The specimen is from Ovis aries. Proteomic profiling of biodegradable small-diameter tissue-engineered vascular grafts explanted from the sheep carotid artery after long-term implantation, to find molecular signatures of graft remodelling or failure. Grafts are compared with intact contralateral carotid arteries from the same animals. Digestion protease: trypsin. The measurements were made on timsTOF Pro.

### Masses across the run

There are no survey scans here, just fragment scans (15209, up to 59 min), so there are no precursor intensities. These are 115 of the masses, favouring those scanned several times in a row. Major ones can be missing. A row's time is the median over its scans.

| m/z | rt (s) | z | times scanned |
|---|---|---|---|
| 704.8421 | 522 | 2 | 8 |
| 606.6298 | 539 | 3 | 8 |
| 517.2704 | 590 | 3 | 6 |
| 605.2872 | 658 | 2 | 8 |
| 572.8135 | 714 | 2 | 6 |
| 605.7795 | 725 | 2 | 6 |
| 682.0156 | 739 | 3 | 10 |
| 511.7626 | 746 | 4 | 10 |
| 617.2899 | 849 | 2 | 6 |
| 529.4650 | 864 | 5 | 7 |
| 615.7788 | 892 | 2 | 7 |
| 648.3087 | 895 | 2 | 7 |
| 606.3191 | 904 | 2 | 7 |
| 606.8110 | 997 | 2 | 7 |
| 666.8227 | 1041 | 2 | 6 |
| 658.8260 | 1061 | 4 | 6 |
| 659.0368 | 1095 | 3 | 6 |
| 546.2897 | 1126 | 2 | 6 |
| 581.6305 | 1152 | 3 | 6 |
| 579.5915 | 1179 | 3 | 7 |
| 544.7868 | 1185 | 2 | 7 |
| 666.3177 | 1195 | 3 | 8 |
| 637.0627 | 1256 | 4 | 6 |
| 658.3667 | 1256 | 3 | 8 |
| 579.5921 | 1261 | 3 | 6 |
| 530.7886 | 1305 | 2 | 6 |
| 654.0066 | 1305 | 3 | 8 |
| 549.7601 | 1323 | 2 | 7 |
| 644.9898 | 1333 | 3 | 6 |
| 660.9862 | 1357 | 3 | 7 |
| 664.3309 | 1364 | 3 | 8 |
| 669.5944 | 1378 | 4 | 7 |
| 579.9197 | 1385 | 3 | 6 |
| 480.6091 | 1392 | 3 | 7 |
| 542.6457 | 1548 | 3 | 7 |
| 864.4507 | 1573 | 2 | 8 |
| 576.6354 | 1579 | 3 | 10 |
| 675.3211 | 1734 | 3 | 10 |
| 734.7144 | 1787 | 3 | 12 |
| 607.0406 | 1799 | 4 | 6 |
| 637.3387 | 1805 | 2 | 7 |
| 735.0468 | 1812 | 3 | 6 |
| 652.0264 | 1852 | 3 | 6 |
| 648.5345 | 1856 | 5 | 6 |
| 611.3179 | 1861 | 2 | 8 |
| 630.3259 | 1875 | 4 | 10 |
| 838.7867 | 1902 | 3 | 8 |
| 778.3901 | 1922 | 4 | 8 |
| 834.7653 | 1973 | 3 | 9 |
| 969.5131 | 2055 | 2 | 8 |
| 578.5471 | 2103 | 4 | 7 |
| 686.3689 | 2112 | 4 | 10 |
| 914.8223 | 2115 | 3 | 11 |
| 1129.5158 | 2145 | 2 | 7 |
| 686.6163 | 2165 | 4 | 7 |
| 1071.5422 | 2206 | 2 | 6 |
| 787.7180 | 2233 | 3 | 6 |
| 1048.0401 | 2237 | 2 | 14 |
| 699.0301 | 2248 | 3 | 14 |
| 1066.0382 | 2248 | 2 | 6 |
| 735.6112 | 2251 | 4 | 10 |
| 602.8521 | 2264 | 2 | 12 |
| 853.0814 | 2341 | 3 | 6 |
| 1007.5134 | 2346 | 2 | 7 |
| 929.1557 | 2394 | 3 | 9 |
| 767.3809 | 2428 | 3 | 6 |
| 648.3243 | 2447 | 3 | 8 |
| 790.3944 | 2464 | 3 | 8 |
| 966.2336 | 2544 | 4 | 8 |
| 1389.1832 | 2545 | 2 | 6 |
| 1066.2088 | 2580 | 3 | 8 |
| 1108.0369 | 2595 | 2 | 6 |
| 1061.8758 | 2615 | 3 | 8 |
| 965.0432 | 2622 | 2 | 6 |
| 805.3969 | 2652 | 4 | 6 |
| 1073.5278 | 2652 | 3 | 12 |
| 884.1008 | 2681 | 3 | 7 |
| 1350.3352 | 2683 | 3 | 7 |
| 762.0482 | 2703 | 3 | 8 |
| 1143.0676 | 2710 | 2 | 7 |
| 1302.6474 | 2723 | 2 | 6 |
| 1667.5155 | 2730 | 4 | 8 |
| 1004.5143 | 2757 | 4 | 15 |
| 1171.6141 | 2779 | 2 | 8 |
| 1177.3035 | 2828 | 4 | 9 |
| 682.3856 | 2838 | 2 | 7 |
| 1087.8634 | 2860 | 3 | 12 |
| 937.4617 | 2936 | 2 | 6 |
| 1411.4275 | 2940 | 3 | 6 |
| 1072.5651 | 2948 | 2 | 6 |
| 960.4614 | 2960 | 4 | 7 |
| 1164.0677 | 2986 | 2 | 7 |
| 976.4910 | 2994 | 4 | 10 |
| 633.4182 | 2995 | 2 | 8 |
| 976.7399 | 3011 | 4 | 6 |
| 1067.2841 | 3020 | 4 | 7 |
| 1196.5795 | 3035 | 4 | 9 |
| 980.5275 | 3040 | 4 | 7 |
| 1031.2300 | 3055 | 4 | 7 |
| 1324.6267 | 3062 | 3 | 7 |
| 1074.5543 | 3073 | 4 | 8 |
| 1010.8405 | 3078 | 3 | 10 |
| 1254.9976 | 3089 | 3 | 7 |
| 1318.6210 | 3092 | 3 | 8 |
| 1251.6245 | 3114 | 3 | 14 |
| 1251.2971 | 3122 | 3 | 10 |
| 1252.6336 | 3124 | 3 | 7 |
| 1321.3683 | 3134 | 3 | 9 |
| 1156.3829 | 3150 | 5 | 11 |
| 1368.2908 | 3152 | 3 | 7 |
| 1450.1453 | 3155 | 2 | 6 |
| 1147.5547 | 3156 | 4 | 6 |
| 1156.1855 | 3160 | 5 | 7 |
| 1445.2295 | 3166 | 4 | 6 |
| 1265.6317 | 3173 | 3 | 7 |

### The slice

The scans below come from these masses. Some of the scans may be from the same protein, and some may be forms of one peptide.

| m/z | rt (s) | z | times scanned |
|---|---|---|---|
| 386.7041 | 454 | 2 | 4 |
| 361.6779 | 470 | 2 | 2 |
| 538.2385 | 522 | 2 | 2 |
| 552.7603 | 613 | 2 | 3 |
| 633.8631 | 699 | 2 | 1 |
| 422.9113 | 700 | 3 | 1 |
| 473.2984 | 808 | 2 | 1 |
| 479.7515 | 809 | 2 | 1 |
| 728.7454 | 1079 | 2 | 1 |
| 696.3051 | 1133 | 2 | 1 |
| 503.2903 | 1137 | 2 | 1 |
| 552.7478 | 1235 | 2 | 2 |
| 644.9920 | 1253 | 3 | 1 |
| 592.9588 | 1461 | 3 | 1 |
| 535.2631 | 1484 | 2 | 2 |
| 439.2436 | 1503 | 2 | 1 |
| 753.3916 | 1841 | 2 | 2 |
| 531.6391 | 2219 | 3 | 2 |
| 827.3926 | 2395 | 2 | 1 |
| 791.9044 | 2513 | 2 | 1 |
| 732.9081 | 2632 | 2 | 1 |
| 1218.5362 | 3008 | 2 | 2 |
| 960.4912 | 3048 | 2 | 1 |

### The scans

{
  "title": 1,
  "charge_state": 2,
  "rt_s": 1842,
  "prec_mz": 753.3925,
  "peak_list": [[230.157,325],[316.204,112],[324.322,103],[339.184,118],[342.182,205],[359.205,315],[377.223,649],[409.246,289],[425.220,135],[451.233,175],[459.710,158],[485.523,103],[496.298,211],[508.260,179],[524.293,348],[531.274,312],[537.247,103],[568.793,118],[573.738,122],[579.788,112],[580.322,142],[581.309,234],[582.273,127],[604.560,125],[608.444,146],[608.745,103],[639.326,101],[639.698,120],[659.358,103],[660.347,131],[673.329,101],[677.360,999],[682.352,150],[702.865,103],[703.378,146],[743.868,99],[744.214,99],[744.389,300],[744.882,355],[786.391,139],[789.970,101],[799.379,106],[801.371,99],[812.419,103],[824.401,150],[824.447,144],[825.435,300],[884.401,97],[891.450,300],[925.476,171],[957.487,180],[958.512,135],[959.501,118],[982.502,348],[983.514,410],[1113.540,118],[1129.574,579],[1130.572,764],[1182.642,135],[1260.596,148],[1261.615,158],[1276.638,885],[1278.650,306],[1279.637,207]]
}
Sequence: TKFFGTFPGNYVK
Chance of being right: 99%
What each peak is:
677.36  y6
1276.64  y11
1130.57  y10 13C
377.22  b3
1129.57  y10
983.51  b9
744.88  prec-NH3(2+)
524.29  b4
982.50  y9
359.21  b3-H2O
744.39  prec-H2O(2+)
409.25  y3
581.31  b5
925.48  y8
682.35  b6
1260.60  b11
660.35  y6-NH3
339.18  y6(2+)
702.87  y12(2+)

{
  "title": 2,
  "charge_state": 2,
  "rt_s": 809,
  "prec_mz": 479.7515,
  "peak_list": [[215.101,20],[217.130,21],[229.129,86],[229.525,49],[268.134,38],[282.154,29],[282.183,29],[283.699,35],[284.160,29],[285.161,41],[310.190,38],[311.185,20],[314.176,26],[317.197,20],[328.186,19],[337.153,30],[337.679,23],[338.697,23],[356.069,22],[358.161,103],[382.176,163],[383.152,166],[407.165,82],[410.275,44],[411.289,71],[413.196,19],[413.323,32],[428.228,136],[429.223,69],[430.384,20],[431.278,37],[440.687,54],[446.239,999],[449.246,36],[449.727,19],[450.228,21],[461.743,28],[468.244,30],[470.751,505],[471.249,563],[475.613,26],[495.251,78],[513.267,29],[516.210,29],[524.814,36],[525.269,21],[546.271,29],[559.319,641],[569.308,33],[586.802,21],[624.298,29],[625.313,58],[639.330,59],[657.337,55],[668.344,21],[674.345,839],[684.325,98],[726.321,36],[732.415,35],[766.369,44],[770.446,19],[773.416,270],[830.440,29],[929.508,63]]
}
Sequence: QGVDIEAAR
Chance of being right: 99%
What each peak is:
446.24  y4
674.35  y6
559.32  y5
471.25  prec-H2O(2+) 13C
470.75  prec-H2O(2+)
773.42  y7
383.15  b4-NH3
382.18  b4-H2O
428.23  y4-H2O
358.16  DIE internal
229.13  y2-NH3
495.25  b5-H2O
766.37  b8-H2O
285.16  b3
268.13  b3-NH3
624.30  b6-H2O
830.44  y8
513.27  b5
337.68  y6(2+)
215.10  VD internal
317.20  y3
328.19  VDI internal

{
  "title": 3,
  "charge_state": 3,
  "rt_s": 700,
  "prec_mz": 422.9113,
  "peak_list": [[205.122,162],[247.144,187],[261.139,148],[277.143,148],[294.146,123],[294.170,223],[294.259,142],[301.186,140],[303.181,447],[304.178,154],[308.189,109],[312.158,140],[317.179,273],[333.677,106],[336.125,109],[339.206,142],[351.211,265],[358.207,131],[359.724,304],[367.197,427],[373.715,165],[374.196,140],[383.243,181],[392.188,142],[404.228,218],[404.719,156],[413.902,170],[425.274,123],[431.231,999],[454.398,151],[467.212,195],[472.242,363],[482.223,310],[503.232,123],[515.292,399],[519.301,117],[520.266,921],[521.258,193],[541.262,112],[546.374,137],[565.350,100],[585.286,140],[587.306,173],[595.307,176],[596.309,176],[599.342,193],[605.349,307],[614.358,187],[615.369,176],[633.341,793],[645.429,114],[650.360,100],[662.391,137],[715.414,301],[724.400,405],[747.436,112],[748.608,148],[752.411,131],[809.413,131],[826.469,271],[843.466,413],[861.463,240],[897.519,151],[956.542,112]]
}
Sequence: AAAPLQTVDRPK
Chance of being right: 90%
What each peak is:
843.47  y7
515.29  y4
715.41  y6
614.36  y5
383.24  y3-NH3
358.21  y6(2+)
956.54  y8

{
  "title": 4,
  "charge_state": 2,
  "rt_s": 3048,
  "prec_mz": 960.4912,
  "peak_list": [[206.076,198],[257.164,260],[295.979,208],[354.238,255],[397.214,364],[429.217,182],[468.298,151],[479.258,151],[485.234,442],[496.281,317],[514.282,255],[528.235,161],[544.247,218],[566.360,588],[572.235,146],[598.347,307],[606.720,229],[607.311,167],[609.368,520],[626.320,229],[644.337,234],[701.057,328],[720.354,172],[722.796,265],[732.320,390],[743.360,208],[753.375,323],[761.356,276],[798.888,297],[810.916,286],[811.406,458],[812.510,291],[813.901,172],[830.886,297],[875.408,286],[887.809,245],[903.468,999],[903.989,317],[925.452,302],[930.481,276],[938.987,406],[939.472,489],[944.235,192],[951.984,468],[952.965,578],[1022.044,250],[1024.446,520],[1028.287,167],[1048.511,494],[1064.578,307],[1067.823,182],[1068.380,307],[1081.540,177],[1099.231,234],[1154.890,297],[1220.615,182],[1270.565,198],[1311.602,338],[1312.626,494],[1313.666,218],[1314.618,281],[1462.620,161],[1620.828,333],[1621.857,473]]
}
Sequence: (+43.01)-AGKPVIC(+57.02)ATQMLESMIK
Chance of being right: 30%
Not ruled out: other (confidence 70%)
What each peak is:
903.47  y16(2+)
609.37  b6
951.98  prec-NH3(2+)
397.21  b4
1311.60  y11
1620.83  y14
753.38  y13-H2O(2+)
496.28  b5
830.89  b15(2+)
810.92  y14(2+)
1313.67  b12
607.31  y5
479.26  b5-NH3

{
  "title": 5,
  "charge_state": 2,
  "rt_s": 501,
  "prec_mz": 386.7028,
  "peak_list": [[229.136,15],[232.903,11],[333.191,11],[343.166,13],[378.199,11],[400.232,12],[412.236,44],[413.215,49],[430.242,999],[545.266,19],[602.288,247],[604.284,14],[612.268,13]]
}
Sequence: GLGDPSAR
Chance of being right: 99%
What each peak is:
430.24  y4
602.29  y6
413.22  y4-NH3
412.24  y4-H2O
545.27  y5
343.17  b4
333.19  y3

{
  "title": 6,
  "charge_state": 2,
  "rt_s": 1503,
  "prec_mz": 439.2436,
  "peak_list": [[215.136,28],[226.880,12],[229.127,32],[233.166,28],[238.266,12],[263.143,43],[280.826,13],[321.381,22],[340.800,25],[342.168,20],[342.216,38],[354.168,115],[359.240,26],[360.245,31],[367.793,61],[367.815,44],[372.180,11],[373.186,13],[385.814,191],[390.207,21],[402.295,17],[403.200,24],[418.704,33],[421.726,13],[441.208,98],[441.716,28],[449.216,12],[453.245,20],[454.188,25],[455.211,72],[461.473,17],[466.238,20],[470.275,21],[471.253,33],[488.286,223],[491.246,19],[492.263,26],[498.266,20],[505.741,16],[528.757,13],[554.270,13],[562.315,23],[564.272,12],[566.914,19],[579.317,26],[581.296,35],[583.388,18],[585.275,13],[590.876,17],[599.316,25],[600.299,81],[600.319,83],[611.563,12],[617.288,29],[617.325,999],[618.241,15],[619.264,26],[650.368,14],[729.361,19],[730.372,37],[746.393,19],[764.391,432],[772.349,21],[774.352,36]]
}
Sequence: LFEELAR
Chance of being right: 80%
Not ruled out: other (confidence 20%)
What each peak is:
617.33  y5
764.39  y6
488.29  y4
600.30  y5-NH3
342.22  y3-NH3
471.25  y4-NH3
229.13  y2-NH3
233.17  a2
359.24  y3
599.32  y5-H2O
390.21  b3
470.28  y4-H2O
746.39  y6-H2O

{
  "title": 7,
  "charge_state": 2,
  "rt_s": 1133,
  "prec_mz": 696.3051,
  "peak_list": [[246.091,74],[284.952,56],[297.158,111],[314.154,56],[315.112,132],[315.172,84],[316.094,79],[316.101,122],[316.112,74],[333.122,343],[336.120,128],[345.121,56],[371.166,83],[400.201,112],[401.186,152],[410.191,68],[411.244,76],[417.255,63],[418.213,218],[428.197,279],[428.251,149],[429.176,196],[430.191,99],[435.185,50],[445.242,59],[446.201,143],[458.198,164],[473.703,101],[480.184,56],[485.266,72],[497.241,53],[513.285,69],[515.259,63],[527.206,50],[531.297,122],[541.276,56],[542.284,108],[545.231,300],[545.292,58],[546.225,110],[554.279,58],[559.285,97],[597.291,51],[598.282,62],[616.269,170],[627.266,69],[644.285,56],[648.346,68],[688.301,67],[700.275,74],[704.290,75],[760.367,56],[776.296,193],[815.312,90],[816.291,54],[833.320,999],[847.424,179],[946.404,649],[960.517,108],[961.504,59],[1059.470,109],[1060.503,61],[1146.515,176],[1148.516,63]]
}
Sequence: MNSLLGC(+57.02)ASSQHS
Chance of being right: 75%
Not ruled out: other (confidence 25%)
What each peak is:
833.32  y8
946.40  y9
333.12  b3
545.23  y5
428.20  b4-H2O
418.21  a4
429.18  b4-NH3
776.30  y7
1146.52  y11
616.27  y6
458.20  y4
428.25  NSLL internal
446.20  b4
315.11  b3-H2O
531.30  a5
1059.47  y10
473.70  y9(2+)
559.29  b5
815.31  y8-H2O
371.17  y3
316.09  b3-NH3
246.09  b2
541.28  b5-H2O
816.29  y8-NH3

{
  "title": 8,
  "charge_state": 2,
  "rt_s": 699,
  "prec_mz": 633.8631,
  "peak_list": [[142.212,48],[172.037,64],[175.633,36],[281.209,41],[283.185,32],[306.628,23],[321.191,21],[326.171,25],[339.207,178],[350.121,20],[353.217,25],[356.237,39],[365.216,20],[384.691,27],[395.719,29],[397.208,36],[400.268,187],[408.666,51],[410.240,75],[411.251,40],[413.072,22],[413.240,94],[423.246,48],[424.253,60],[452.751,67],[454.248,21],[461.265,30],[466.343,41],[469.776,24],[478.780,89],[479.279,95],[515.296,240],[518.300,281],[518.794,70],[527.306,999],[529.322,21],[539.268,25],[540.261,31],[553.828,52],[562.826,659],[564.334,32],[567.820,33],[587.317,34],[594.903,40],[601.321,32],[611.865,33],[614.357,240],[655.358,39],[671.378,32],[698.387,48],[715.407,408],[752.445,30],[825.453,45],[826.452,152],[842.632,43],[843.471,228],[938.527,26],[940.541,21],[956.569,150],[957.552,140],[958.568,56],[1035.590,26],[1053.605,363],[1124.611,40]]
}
Same neutral mass as scan 3, in a different charge state and at about the same time. The peaks in common include that scan's y4, y5, y6 and y7.
Sequence: AAAPLQTVDRPK
Chance of being right: 99%
What each peak is:
527.31  y9(2+)
562.83  y10(2+)
715.41  y6
1053.61  y9
518.30  y9-H2O(2+)
515.30  y4
614.36  y5
843.47  y7
400.27  y3
826.45  y7-NH3
956.57  y8
479.28  y8(2+) 13C
413.24  y7-H2O(2+)
478.78  y8(2+)
410.24  APLQ internal
518.79  y9-NH3(2+)
424.25  b5
553.83  y10-H2O(2+)
698.39  y6-NH3
825.45  y7-H2O
938.53  y8-H2O
1035.59  y9-H2O
353.22  AAPL internal
469.78  y8-H2O(2+)

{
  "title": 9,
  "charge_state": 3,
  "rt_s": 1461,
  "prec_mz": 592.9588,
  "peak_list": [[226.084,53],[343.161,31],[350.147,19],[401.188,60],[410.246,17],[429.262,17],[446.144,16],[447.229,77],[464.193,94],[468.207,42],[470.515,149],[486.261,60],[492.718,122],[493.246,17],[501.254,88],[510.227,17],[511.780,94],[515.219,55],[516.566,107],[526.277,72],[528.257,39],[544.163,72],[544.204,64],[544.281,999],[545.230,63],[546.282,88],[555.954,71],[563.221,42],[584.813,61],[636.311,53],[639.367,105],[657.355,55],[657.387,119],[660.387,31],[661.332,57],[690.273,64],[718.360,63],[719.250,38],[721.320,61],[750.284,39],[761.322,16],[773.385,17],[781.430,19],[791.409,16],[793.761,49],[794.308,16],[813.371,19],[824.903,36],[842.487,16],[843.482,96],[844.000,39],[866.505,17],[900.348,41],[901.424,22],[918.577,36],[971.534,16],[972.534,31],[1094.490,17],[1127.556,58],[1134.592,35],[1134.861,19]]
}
Sequence: VDQNWYEGKIPGTNR
Chance of being right: 99%
What each peak is:
544.28  y5
639.37  y6-H2O
464.19  NWY internal
447.23  y4
526.28  y5-H2O
486.26  y9(2+)
657.36  y6
1134.59  y10
343.16  b3
773.39  y13-NH3(2+)
842.49  y8
971.53  y9

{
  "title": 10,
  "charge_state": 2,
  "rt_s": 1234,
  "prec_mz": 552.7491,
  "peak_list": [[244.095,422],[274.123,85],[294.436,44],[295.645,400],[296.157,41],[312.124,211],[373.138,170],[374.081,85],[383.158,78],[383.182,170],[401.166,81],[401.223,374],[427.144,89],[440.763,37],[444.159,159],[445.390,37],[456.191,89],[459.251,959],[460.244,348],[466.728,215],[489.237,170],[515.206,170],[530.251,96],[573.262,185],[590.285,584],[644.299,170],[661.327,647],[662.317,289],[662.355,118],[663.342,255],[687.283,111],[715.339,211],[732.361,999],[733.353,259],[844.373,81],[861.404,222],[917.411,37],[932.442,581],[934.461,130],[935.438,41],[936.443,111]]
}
Sequence: (+43.01)-EAEAAMFHR
Chance of being right: 90%
What each peak is:
732.36  y6
459.25  y3
661.33  y5
590.29  y4
932.44  y8
244.10  b2
295.65  y4(2+)
861.40  y7
466.73  y8(2+)
715.34  y6-NH3
573.26  y4-NH3
373.14  b3
515.21  b5
644.30  y5-NH3
274.12  AAM internal
844.37  y7-NH3

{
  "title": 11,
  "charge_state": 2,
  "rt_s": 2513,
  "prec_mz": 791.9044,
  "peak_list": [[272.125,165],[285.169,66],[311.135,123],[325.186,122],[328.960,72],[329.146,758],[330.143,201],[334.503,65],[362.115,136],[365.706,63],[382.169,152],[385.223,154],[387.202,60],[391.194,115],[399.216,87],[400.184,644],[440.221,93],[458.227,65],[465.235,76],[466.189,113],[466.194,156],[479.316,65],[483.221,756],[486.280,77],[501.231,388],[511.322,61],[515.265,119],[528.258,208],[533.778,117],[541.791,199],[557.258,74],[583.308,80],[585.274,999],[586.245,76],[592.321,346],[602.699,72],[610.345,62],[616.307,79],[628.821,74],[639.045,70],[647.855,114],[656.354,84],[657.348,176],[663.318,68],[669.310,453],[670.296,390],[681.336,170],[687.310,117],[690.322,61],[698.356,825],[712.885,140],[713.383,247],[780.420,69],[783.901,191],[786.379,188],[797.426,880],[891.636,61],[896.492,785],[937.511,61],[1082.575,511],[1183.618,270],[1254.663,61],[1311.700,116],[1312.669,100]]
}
Sequence: (+43.01)-DLGATWVVLGHSER
Chance of being right: 90%
What each peak is:
585.27  y5
797.43  y7
698.36  y6
896.49  y8
329.15  b3
483.22  b5-H2O
400.18  b4
1082.58  y9
501.23  b5
592.32  y10(2+)
1183.62  y10
528.26  y4
541.79  y9(2+)
786.38  b7
681.34  y6-NH3
272.13  b2
385.22  WVV internal
382.17  b4-H2O
712.89  y13(2+)
311.14  b3-H2O
687.31  b6
1311.70  y12
391.19  y3
399.22  y7(2+)
656.35  y12(2+)
583.31  y10-H2O(2+)
1254.66  y11
387.20  TWV internal

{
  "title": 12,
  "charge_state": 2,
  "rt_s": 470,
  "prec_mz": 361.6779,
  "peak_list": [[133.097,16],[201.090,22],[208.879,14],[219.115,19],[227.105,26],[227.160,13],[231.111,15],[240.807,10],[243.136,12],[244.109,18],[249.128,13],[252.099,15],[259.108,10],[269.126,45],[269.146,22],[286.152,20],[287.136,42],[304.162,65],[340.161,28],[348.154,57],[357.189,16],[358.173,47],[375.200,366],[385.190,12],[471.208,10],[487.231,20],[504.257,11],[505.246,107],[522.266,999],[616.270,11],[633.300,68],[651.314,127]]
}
Sequence: LNFGNSA
Chance of being right: 65%
Not ruled out: other (confidence 35%)
What each peak is:
375.20  b3
633.30  b6
348.15  y4
358.17  b3-NH3
357.19  b3-H2O
616.27  b6-NH3

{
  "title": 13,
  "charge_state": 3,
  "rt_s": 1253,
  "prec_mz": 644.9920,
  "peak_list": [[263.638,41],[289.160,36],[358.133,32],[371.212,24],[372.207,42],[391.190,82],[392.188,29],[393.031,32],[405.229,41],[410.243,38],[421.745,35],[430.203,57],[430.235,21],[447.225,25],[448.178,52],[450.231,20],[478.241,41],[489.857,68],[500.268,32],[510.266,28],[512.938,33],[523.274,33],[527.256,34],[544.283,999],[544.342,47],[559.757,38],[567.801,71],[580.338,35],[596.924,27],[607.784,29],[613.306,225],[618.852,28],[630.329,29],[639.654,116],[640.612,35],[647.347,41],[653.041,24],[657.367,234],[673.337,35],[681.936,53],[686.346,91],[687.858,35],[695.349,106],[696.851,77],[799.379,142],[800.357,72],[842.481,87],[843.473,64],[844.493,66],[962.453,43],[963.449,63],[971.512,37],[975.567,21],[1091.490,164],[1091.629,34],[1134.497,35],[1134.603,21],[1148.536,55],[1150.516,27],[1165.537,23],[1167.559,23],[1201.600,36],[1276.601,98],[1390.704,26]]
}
Relative to scan 9, the neutral mass is about 156.10 Da heavier. Shared peaks include scan 9's y4, y5, y6, y8 and y10.
Sequence: RVDQNWYEGKIPGTNR
Chance of being right: 99%
What each peak is:
544.28  y5
657.37  y6
613.31  b5
1091.49  b8
799.38  b6
695.35  b11(2+)
1276.60  b10
686.35  b11-H2O(2+)
842.48  y8
391.19  b6-H2O(2+)
567.80  y10(2+)
430.20  y4-NH3
962.45  b7
263.64  y5-H2O(2+)
971.51  y9
289.16  y2
421.75  y8(2+)
527.26  y5-NH3
358.13  DQN internal
447.23  y4
1134.60  y10

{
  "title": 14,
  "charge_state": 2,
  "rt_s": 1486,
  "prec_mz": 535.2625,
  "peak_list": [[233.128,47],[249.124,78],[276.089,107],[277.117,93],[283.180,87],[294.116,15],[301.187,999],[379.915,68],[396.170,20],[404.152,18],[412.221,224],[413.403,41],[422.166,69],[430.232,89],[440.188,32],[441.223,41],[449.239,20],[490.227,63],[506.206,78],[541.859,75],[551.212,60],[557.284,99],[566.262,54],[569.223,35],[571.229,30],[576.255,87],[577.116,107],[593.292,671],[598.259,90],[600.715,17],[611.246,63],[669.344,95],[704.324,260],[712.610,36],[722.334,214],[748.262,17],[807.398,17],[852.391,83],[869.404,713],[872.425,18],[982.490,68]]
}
Sequence: SIFEYEPGK
Chance of being right: 99%
What each peak is:
301.19  y3
869.40  y7
593.29  y5
704.32  y6-H2O
412.22  y4-H2O
722.33  y6
277.12  FE internal
430.23  y4
249.12  FE-CO internal
982.49  y8
569.22  FEYE internal

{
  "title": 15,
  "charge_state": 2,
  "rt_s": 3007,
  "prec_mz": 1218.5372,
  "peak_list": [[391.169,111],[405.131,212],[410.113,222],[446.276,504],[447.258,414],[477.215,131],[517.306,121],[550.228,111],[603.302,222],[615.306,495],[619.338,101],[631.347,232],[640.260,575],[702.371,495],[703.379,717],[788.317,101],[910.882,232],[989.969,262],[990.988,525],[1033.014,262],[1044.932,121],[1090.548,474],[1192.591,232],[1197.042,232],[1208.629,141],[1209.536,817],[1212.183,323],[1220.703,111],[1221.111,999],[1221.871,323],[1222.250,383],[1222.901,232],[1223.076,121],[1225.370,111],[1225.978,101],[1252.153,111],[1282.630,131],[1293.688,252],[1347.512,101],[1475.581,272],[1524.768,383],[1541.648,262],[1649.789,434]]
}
Sequence: (-17.03)-QC(+57.02)WSLEHC(+57.02)NFEFIANALGEK
Chance of being right: 90%
What each peak is:
1209.54  prec-H2O(2+)
640.26  b5-H2O
702.37  y7
1649.79  y14
989.97  y17(2+)
631.35  y6
517.31  y5

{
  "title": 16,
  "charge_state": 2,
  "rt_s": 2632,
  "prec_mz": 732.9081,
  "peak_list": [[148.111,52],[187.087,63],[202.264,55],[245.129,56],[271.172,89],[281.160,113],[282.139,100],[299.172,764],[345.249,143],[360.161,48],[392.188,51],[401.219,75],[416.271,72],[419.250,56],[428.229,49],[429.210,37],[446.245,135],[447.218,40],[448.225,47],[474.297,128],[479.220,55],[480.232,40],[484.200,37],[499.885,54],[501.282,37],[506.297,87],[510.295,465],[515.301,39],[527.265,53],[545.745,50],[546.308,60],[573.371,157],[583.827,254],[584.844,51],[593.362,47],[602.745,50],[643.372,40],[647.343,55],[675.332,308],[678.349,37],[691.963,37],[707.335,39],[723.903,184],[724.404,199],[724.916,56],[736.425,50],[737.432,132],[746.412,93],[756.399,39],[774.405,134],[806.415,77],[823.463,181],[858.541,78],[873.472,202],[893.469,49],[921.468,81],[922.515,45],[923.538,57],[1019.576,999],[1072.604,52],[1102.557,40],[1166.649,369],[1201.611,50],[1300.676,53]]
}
Sequence: QGIFPVSYVEVVK
Chance of being right: 99%
What each peak is:
1019.58  y9
299.17  b3
510.30  y9(2+)
1166.65  y10
675.33  PVSYVE internal
583.83  y10(2+)
724.40  prec-NH3(2+)
723.90  prec-H2O(2+)
823.46  y7
573.37  y5
345.25  y3
446.25  b4
474.30  y4
281.16  b3-H2O
271.17  a3
806.42  y7-NH3
245.13  FP internal
1300.68  b12-H2O
736.43  y6
1201.61  b11-H2O
428.23  b4-H2O
922.52  y8
1102.56  b10-H2O
429.21  b4-NH3
501.28  y9-H2O(2+)

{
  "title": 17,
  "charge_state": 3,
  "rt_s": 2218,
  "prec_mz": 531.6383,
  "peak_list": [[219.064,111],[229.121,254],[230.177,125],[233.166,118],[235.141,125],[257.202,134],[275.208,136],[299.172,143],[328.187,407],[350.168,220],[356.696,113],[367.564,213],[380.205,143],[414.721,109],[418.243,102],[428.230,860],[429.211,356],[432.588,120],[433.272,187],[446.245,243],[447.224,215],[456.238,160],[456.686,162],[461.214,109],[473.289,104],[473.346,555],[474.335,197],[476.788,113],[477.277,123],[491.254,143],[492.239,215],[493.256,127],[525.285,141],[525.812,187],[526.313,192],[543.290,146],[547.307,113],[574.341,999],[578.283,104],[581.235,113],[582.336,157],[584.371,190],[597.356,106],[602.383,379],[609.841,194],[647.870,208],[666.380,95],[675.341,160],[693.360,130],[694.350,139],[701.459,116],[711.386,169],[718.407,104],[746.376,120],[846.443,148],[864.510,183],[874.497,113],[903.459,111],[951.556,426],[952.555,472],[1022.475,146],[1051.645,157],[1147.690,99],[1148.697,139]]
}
Relative to scan 16, this peptide measures about 128.09 Da heavier. The peaks in common include scan 16's b3 and b4. Moved by the same mass: scan 16's y3 to 473.35 (y4 here), y4 to 602.38 (y5 here), y5 to 701.46 (y6 here), y6 to 864.51 (y7 here), y7 to 951.56 (y8 here).
Sequence: QGIFPVSYVEVVKK
Chance of being right: 99%
What each peak is:
574.34  y10(2+)
428.23  b4-H2O
473.35  y4
952.56  y8 13C
951.56  y8
328.19  VEV internal
602.38  y5
429.21  b4-NH3
229.12  VE internal
446.25  b4
447.22  PVSY internal
647.87  y11(2+)
526.31  y9(2+) 13C
584.37  y5-H2O
525.81  y9(2+)
864.51  y7
711.39  b7-H2O
675.34  PVSYVE internal
543.29  b5
299.17  b3
491.25  YVEV internal
525.29  b5-H2O
1148.70  y10 13C
275.21  y2
701.46  y6
418.24  a4
1147.69  y10

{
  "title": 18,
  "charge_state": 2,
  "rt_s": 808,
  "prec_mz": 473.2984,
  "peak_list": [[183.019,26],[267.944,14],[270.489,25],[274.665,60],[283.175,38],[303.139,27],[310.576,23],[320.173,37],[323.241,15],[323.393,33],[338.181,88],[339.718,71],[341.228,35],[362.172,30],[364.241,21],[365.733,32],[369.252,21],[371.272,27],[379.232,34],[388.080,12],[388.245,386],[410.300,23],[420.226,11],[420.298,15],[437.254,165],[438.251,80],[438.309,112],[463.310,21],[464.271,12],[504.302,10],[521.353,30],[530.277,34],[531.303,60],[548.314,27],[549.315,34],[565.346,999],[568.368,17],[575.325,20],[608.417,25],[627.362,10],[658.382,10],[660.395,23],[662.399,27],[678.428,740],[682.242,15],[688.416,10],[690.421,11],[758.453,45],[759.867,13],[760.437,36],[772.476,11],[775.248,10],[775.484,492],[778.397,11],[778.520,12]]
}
Sequence: AVPLKVYR
Chance of being right: 99%
What each peak is:
565.35  y4
678.43  y5
775.48  y6
388.25  y6(2+)
437.25  y3
438.31  VPLK internal
338.18  y2
339.72  y5(2+)
274.67  y4-NH3(2+)
758.45  y6-NH3
283.18  y4(2+)
320.17  y2-H2O
548.31  y4-NH3
608.42  b6
420.23  y3-NH3

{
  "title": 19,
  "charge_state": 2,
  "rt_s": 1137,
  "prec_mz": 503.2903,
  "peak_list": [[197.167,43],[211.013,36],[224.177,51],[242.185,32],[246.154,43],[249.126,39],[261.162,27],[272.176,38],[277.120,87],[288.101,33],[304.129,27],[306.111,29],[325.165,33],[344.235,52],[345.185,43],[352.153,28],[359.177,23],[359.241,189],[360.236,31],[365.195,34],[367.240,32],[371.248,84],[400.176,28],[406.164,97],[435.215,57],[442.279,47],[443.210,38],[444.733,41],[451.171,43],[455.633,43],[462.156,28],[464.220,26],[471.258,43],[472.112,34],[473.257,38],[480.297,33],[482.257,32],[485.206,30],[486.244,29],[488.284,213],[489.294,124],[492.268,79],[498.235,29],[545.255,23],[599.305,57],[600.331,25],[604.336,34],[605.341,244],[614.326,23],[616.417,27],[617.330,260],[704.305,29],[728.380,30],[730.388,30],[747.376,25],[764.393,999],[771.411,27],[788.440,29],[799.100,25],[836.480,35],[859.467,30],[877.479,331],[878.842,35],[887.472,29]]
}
Sequence: KLFEELAR
Chance of being right: 99%
What each peak is:
764.39  y6
877.48  y7
617.33  y5
488.28  y4
359.24  y3
406.16  FEE internal
277.12  FE internal
371.25  b3-H2O
599.31  y5-H2O
224.18  b2-H2O
471.26  y4-NH3
246.15  y2
249.13  FE-CO internal
242.19  b2
859.47  y7-H2O
261.16  LF internal
747.38  y6-NH3

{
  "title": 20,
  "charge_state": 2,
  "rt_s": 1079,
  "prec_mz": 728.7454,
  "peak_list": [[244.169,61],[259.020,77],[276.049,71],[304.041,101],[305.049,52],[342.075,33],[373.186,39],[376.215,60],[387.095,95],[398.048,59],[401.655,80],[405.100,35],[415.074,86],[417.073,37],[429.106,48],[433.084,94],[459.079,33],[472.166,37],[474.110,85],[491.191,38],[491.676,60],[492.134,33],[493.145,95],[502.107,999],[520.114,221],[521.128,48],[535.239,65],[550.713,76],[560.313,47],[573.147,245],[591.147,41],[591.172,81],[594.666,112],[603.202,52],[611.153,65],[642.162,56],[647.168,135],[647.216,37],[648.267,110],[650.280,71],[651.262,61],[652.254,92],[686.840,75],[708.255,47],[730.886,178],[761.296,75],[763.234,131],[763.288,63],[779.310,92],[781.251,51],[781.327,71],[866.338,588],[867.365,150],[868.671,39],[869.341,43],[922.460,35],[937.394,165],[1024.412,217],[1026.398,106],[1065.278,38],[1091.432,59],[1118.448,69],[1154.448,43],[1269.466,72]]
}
Sequence: C(+39.99)C(+57.02)ESASEDC(+57.02)MPK
Chance of being right: 90%
What each peak is:
502.11  b4-H2O
866.34  y7
573.15  b5-H2O
520.11  b4
1024.41  y9
937.39  y8
304.04  b2
433.08  b3
779.31  y6
415.07  b3-H2O
761.30  y6-H2O
276.05  a2
535.24  y4
244.17  y2
591.15  b5

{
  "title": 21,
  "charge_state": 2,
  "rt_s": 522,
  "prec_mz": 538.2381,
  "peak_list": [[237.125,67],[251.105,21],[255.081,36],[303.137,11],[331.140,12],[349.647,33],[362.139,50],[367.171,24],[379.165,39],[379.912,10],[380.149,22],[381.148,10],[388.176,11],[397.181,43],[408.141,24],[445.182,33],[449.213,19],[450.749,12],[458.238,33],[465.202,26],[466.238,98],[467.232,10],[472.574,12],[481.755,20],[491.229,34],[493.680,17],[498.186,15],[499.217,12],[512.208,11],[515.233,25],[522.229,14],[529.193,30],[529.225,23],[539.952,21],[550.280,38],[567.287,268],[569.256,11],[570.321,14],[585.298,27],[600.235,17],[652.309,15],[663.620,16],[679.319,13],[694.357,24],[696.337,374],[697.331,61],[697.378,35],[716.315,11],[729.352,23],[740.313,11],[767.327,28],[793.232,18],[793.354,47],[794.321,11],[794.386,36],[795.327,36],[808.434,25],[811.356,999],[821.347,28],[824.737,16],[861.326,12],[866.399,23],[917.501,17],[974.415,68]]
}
Sequence: TYDETYQR
Chance of being right: 99%
What each peak is:
811.36  y6
696.34  y5
567.29  y4
466.24  y3
974.42  y7
237.13  a2
362.14  b3-H2O
793.35  y6-H2O
397.18  y6-H2O(2+)
408.14  YDE internal
529.23  prec-H2O(2+)
380.15  b3
449.21  y3-NH3
794.32  y6-NH3

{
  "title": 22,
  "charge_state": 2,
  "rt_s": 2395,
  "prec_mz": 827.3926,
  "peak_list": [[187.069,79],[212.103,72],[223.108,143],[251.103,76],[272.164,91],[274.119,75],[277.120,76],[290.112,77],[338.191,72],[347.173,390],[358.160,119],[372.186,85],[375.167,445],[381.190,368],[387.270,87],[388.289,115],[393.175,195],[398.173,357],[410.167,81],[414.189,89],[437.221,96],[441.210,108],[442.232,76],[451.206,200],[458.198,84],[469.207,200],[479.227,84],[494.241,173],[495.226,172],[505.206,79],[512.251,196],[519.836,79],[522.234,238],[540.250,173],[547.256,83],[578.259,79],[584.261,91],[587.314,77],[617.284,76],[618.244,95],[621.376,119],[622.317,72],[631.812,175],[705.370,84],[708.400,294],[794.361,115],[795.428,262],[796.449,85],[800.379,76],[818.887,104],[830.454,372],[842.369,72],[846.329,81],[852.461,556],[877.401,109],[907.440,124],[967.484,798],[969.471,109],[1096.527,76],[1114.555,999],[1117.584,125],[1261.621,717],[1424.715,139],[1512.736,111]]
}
Sequence: AASYFFDGSSYAIVR
Chance of being right: 90%
What each peak is:
1114.56  y10
967.48  y9
1261.62  y11
852.46  y8
375.17  b4-H2O
398.17  SYF internal
708.40  y6
795.43  y7
522.23  b5-H2O
469.21  ASYF internal
512.25  a5
393.18  b4
540.25  b5
223.11  SY-CO internal
621.38  y5
818.89  prec-NH3(2+)
387.27  y3
251.10  SY internal
1096.53  y10-H2O
212.10  b3-H2O
622.32  y11-H2O(2+)

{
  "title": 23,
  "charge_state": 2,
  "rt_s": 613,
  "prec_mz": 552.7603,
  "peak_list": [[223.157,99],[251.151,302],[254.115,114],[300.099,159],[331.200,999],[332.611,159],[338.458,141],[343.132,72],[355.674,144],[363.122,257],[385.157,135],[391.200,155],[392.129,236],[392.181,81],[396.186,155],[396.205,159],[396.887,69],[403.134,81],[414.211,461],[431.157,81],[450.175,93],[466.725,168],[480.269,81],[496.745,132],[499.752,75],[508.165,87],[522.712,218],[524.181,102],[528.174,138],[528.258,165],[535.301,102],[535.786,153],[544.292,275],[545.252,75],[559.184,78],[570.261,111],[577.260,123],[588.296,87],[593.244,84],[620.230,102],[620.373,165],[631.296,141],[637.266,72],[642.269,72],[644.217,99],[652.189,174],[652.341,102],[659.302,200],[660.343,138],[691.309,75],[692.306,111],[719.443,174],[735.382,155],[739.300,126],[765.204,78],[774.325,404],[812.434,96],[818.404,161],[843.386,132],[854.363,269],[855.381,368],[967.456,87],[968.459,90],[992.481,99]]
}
Sequence: HIYNMDPSK
Chance of being right: 99%
What each peak is:
331.20  y3
414.21  b3
774.33  b6
251.15  b2
854.36  y7
659.30  b5
528.26  b4
396.21  b3-H2O
391.20  IYN internal
577.26  y5
524.18  YNMD internal
223.16  a2
968.46  y8 13C
967.46  y8
431.16  MDPS internal
691.31  y6
642.27  b5-NH3

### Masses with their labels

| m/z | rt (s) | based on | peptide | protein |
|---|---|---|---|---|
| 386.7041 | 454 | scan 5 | GLGDPSAR | SORBS2 |
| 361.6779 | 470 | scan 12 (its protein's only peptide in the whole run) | LNFGNSA (uncertain) | Ion transport domain-containing protein (A0A836AJ13), if the peptide is right (rests on one peptide) |
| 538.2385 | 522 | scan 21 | TYDETYQR | Protein phosphatase 1 regulatory subunit (A0A6P3TL67) |
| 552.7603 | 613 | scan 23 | HIYNMDPSK | LAMA4 |
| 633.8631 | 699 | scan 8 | AAAPLQTVDRPK | SORBS2 |
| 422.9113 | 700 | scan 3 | AAAPLQTVDRPK | SORBS2 |
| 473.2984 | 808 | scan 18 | AVPLKVYR | CD59 glycoprotein (A0A6P3YM37) |
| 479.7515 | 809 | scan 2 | QGVDIEAAR | Protein phosphatase 1 regulatory subunit (A0A6P3TL67) |
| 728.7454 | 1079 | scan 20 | C(+39.99)C(+57.02)ESASEDC(+57.02)MPK | GC vitamin D binding protein (A0AC11ANI3) |
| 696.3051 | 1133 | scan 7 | MNSLLGC(+57.02)ASSQHS (uncertain) | - |
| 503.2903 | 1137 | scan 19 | KLFEELAR | Pyruvate kinase (A0A836A8U4) |
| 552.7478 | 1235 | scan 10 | (+43.01)-EAEAAMFHR | Pyruvate kinase (A0A836A8U4) |
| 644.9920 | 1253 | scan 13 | RVDQNWYEGKIPGTNR | SORBS2 |
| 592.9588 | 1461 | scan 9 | VDQNWYEGKIPGTNR | SORBS2 |
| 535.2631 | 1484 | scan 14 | SIFEYEPGK | SORBS2 |
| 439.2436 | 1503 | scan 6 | LFEELAR (uncertain) | Pyruvate kinase (A0A836A8U4), if the peptide is right |
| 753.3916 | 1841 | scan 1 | TKFFGTFPGNYVK | SORBS2 |
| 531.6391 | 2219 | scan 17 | QGIFPVSYVEVVKK | SORBS2 |
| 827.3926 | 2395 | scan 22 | AASYFFDGSSYAIVR | LAMA4 |
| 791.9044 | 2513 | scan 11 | (+43.01)-DLGATWVVLGHSER | TPI1 |
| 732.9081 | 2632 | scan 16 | QGIFPVSYVEVVK | SORBS2 |
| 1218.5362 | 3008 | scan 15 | (-17.03)-QC(+57.02)WSLEHC(+57.02)NFEFIANALGEK | CD59 glycoprotein (A0A6P3YM37) |
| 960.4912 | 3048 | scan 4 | (+43.01)-AGKPVIC(+57.02)ATQMLESMIK (only a guess) | Pyruvate kinase (A0A836A8U4), if the peptide is right |

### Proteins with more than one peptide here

- Scans 1, 3, 5, 8, 9, 13, 14, 16 and 17: 8 peptides of Sorbin and SH3 domain containing 2 (SORBS2, A0AC11C2U7). These scans cover residues 3-14, 115-123, 172-179, 874-903 and 991-1003 of its 1005 residues.
- Scans 2 and 21: 2 peptides of Protein phosphatase 1 regulatory subunit (JEQ12_014251, A0A6P3TL67). These scans cover residues 162-170 and 760-767 of its 1029 residues.
- Scans 10 and 19: 2 peptides of Pyruvate kinase (JEQ12_017855, A0A836A8U4). These scans cover residues 384-400 of its 561 residues. Scans 4 and 6 may belong here too.
- Scans 15 and 18: 2 peptides of CD59 glycoprotein (JEQ12_006443, A0A6P3YM37). These scans cover residues 55-82 of its 122 residues.
- Scans 22 and 23: 2 peptides of Laminin subunit alpha-4 (LAMA4, A0A6P3TGC1). These scans cover residues 1024-1032 and 1048-1062 of its 1824 residues.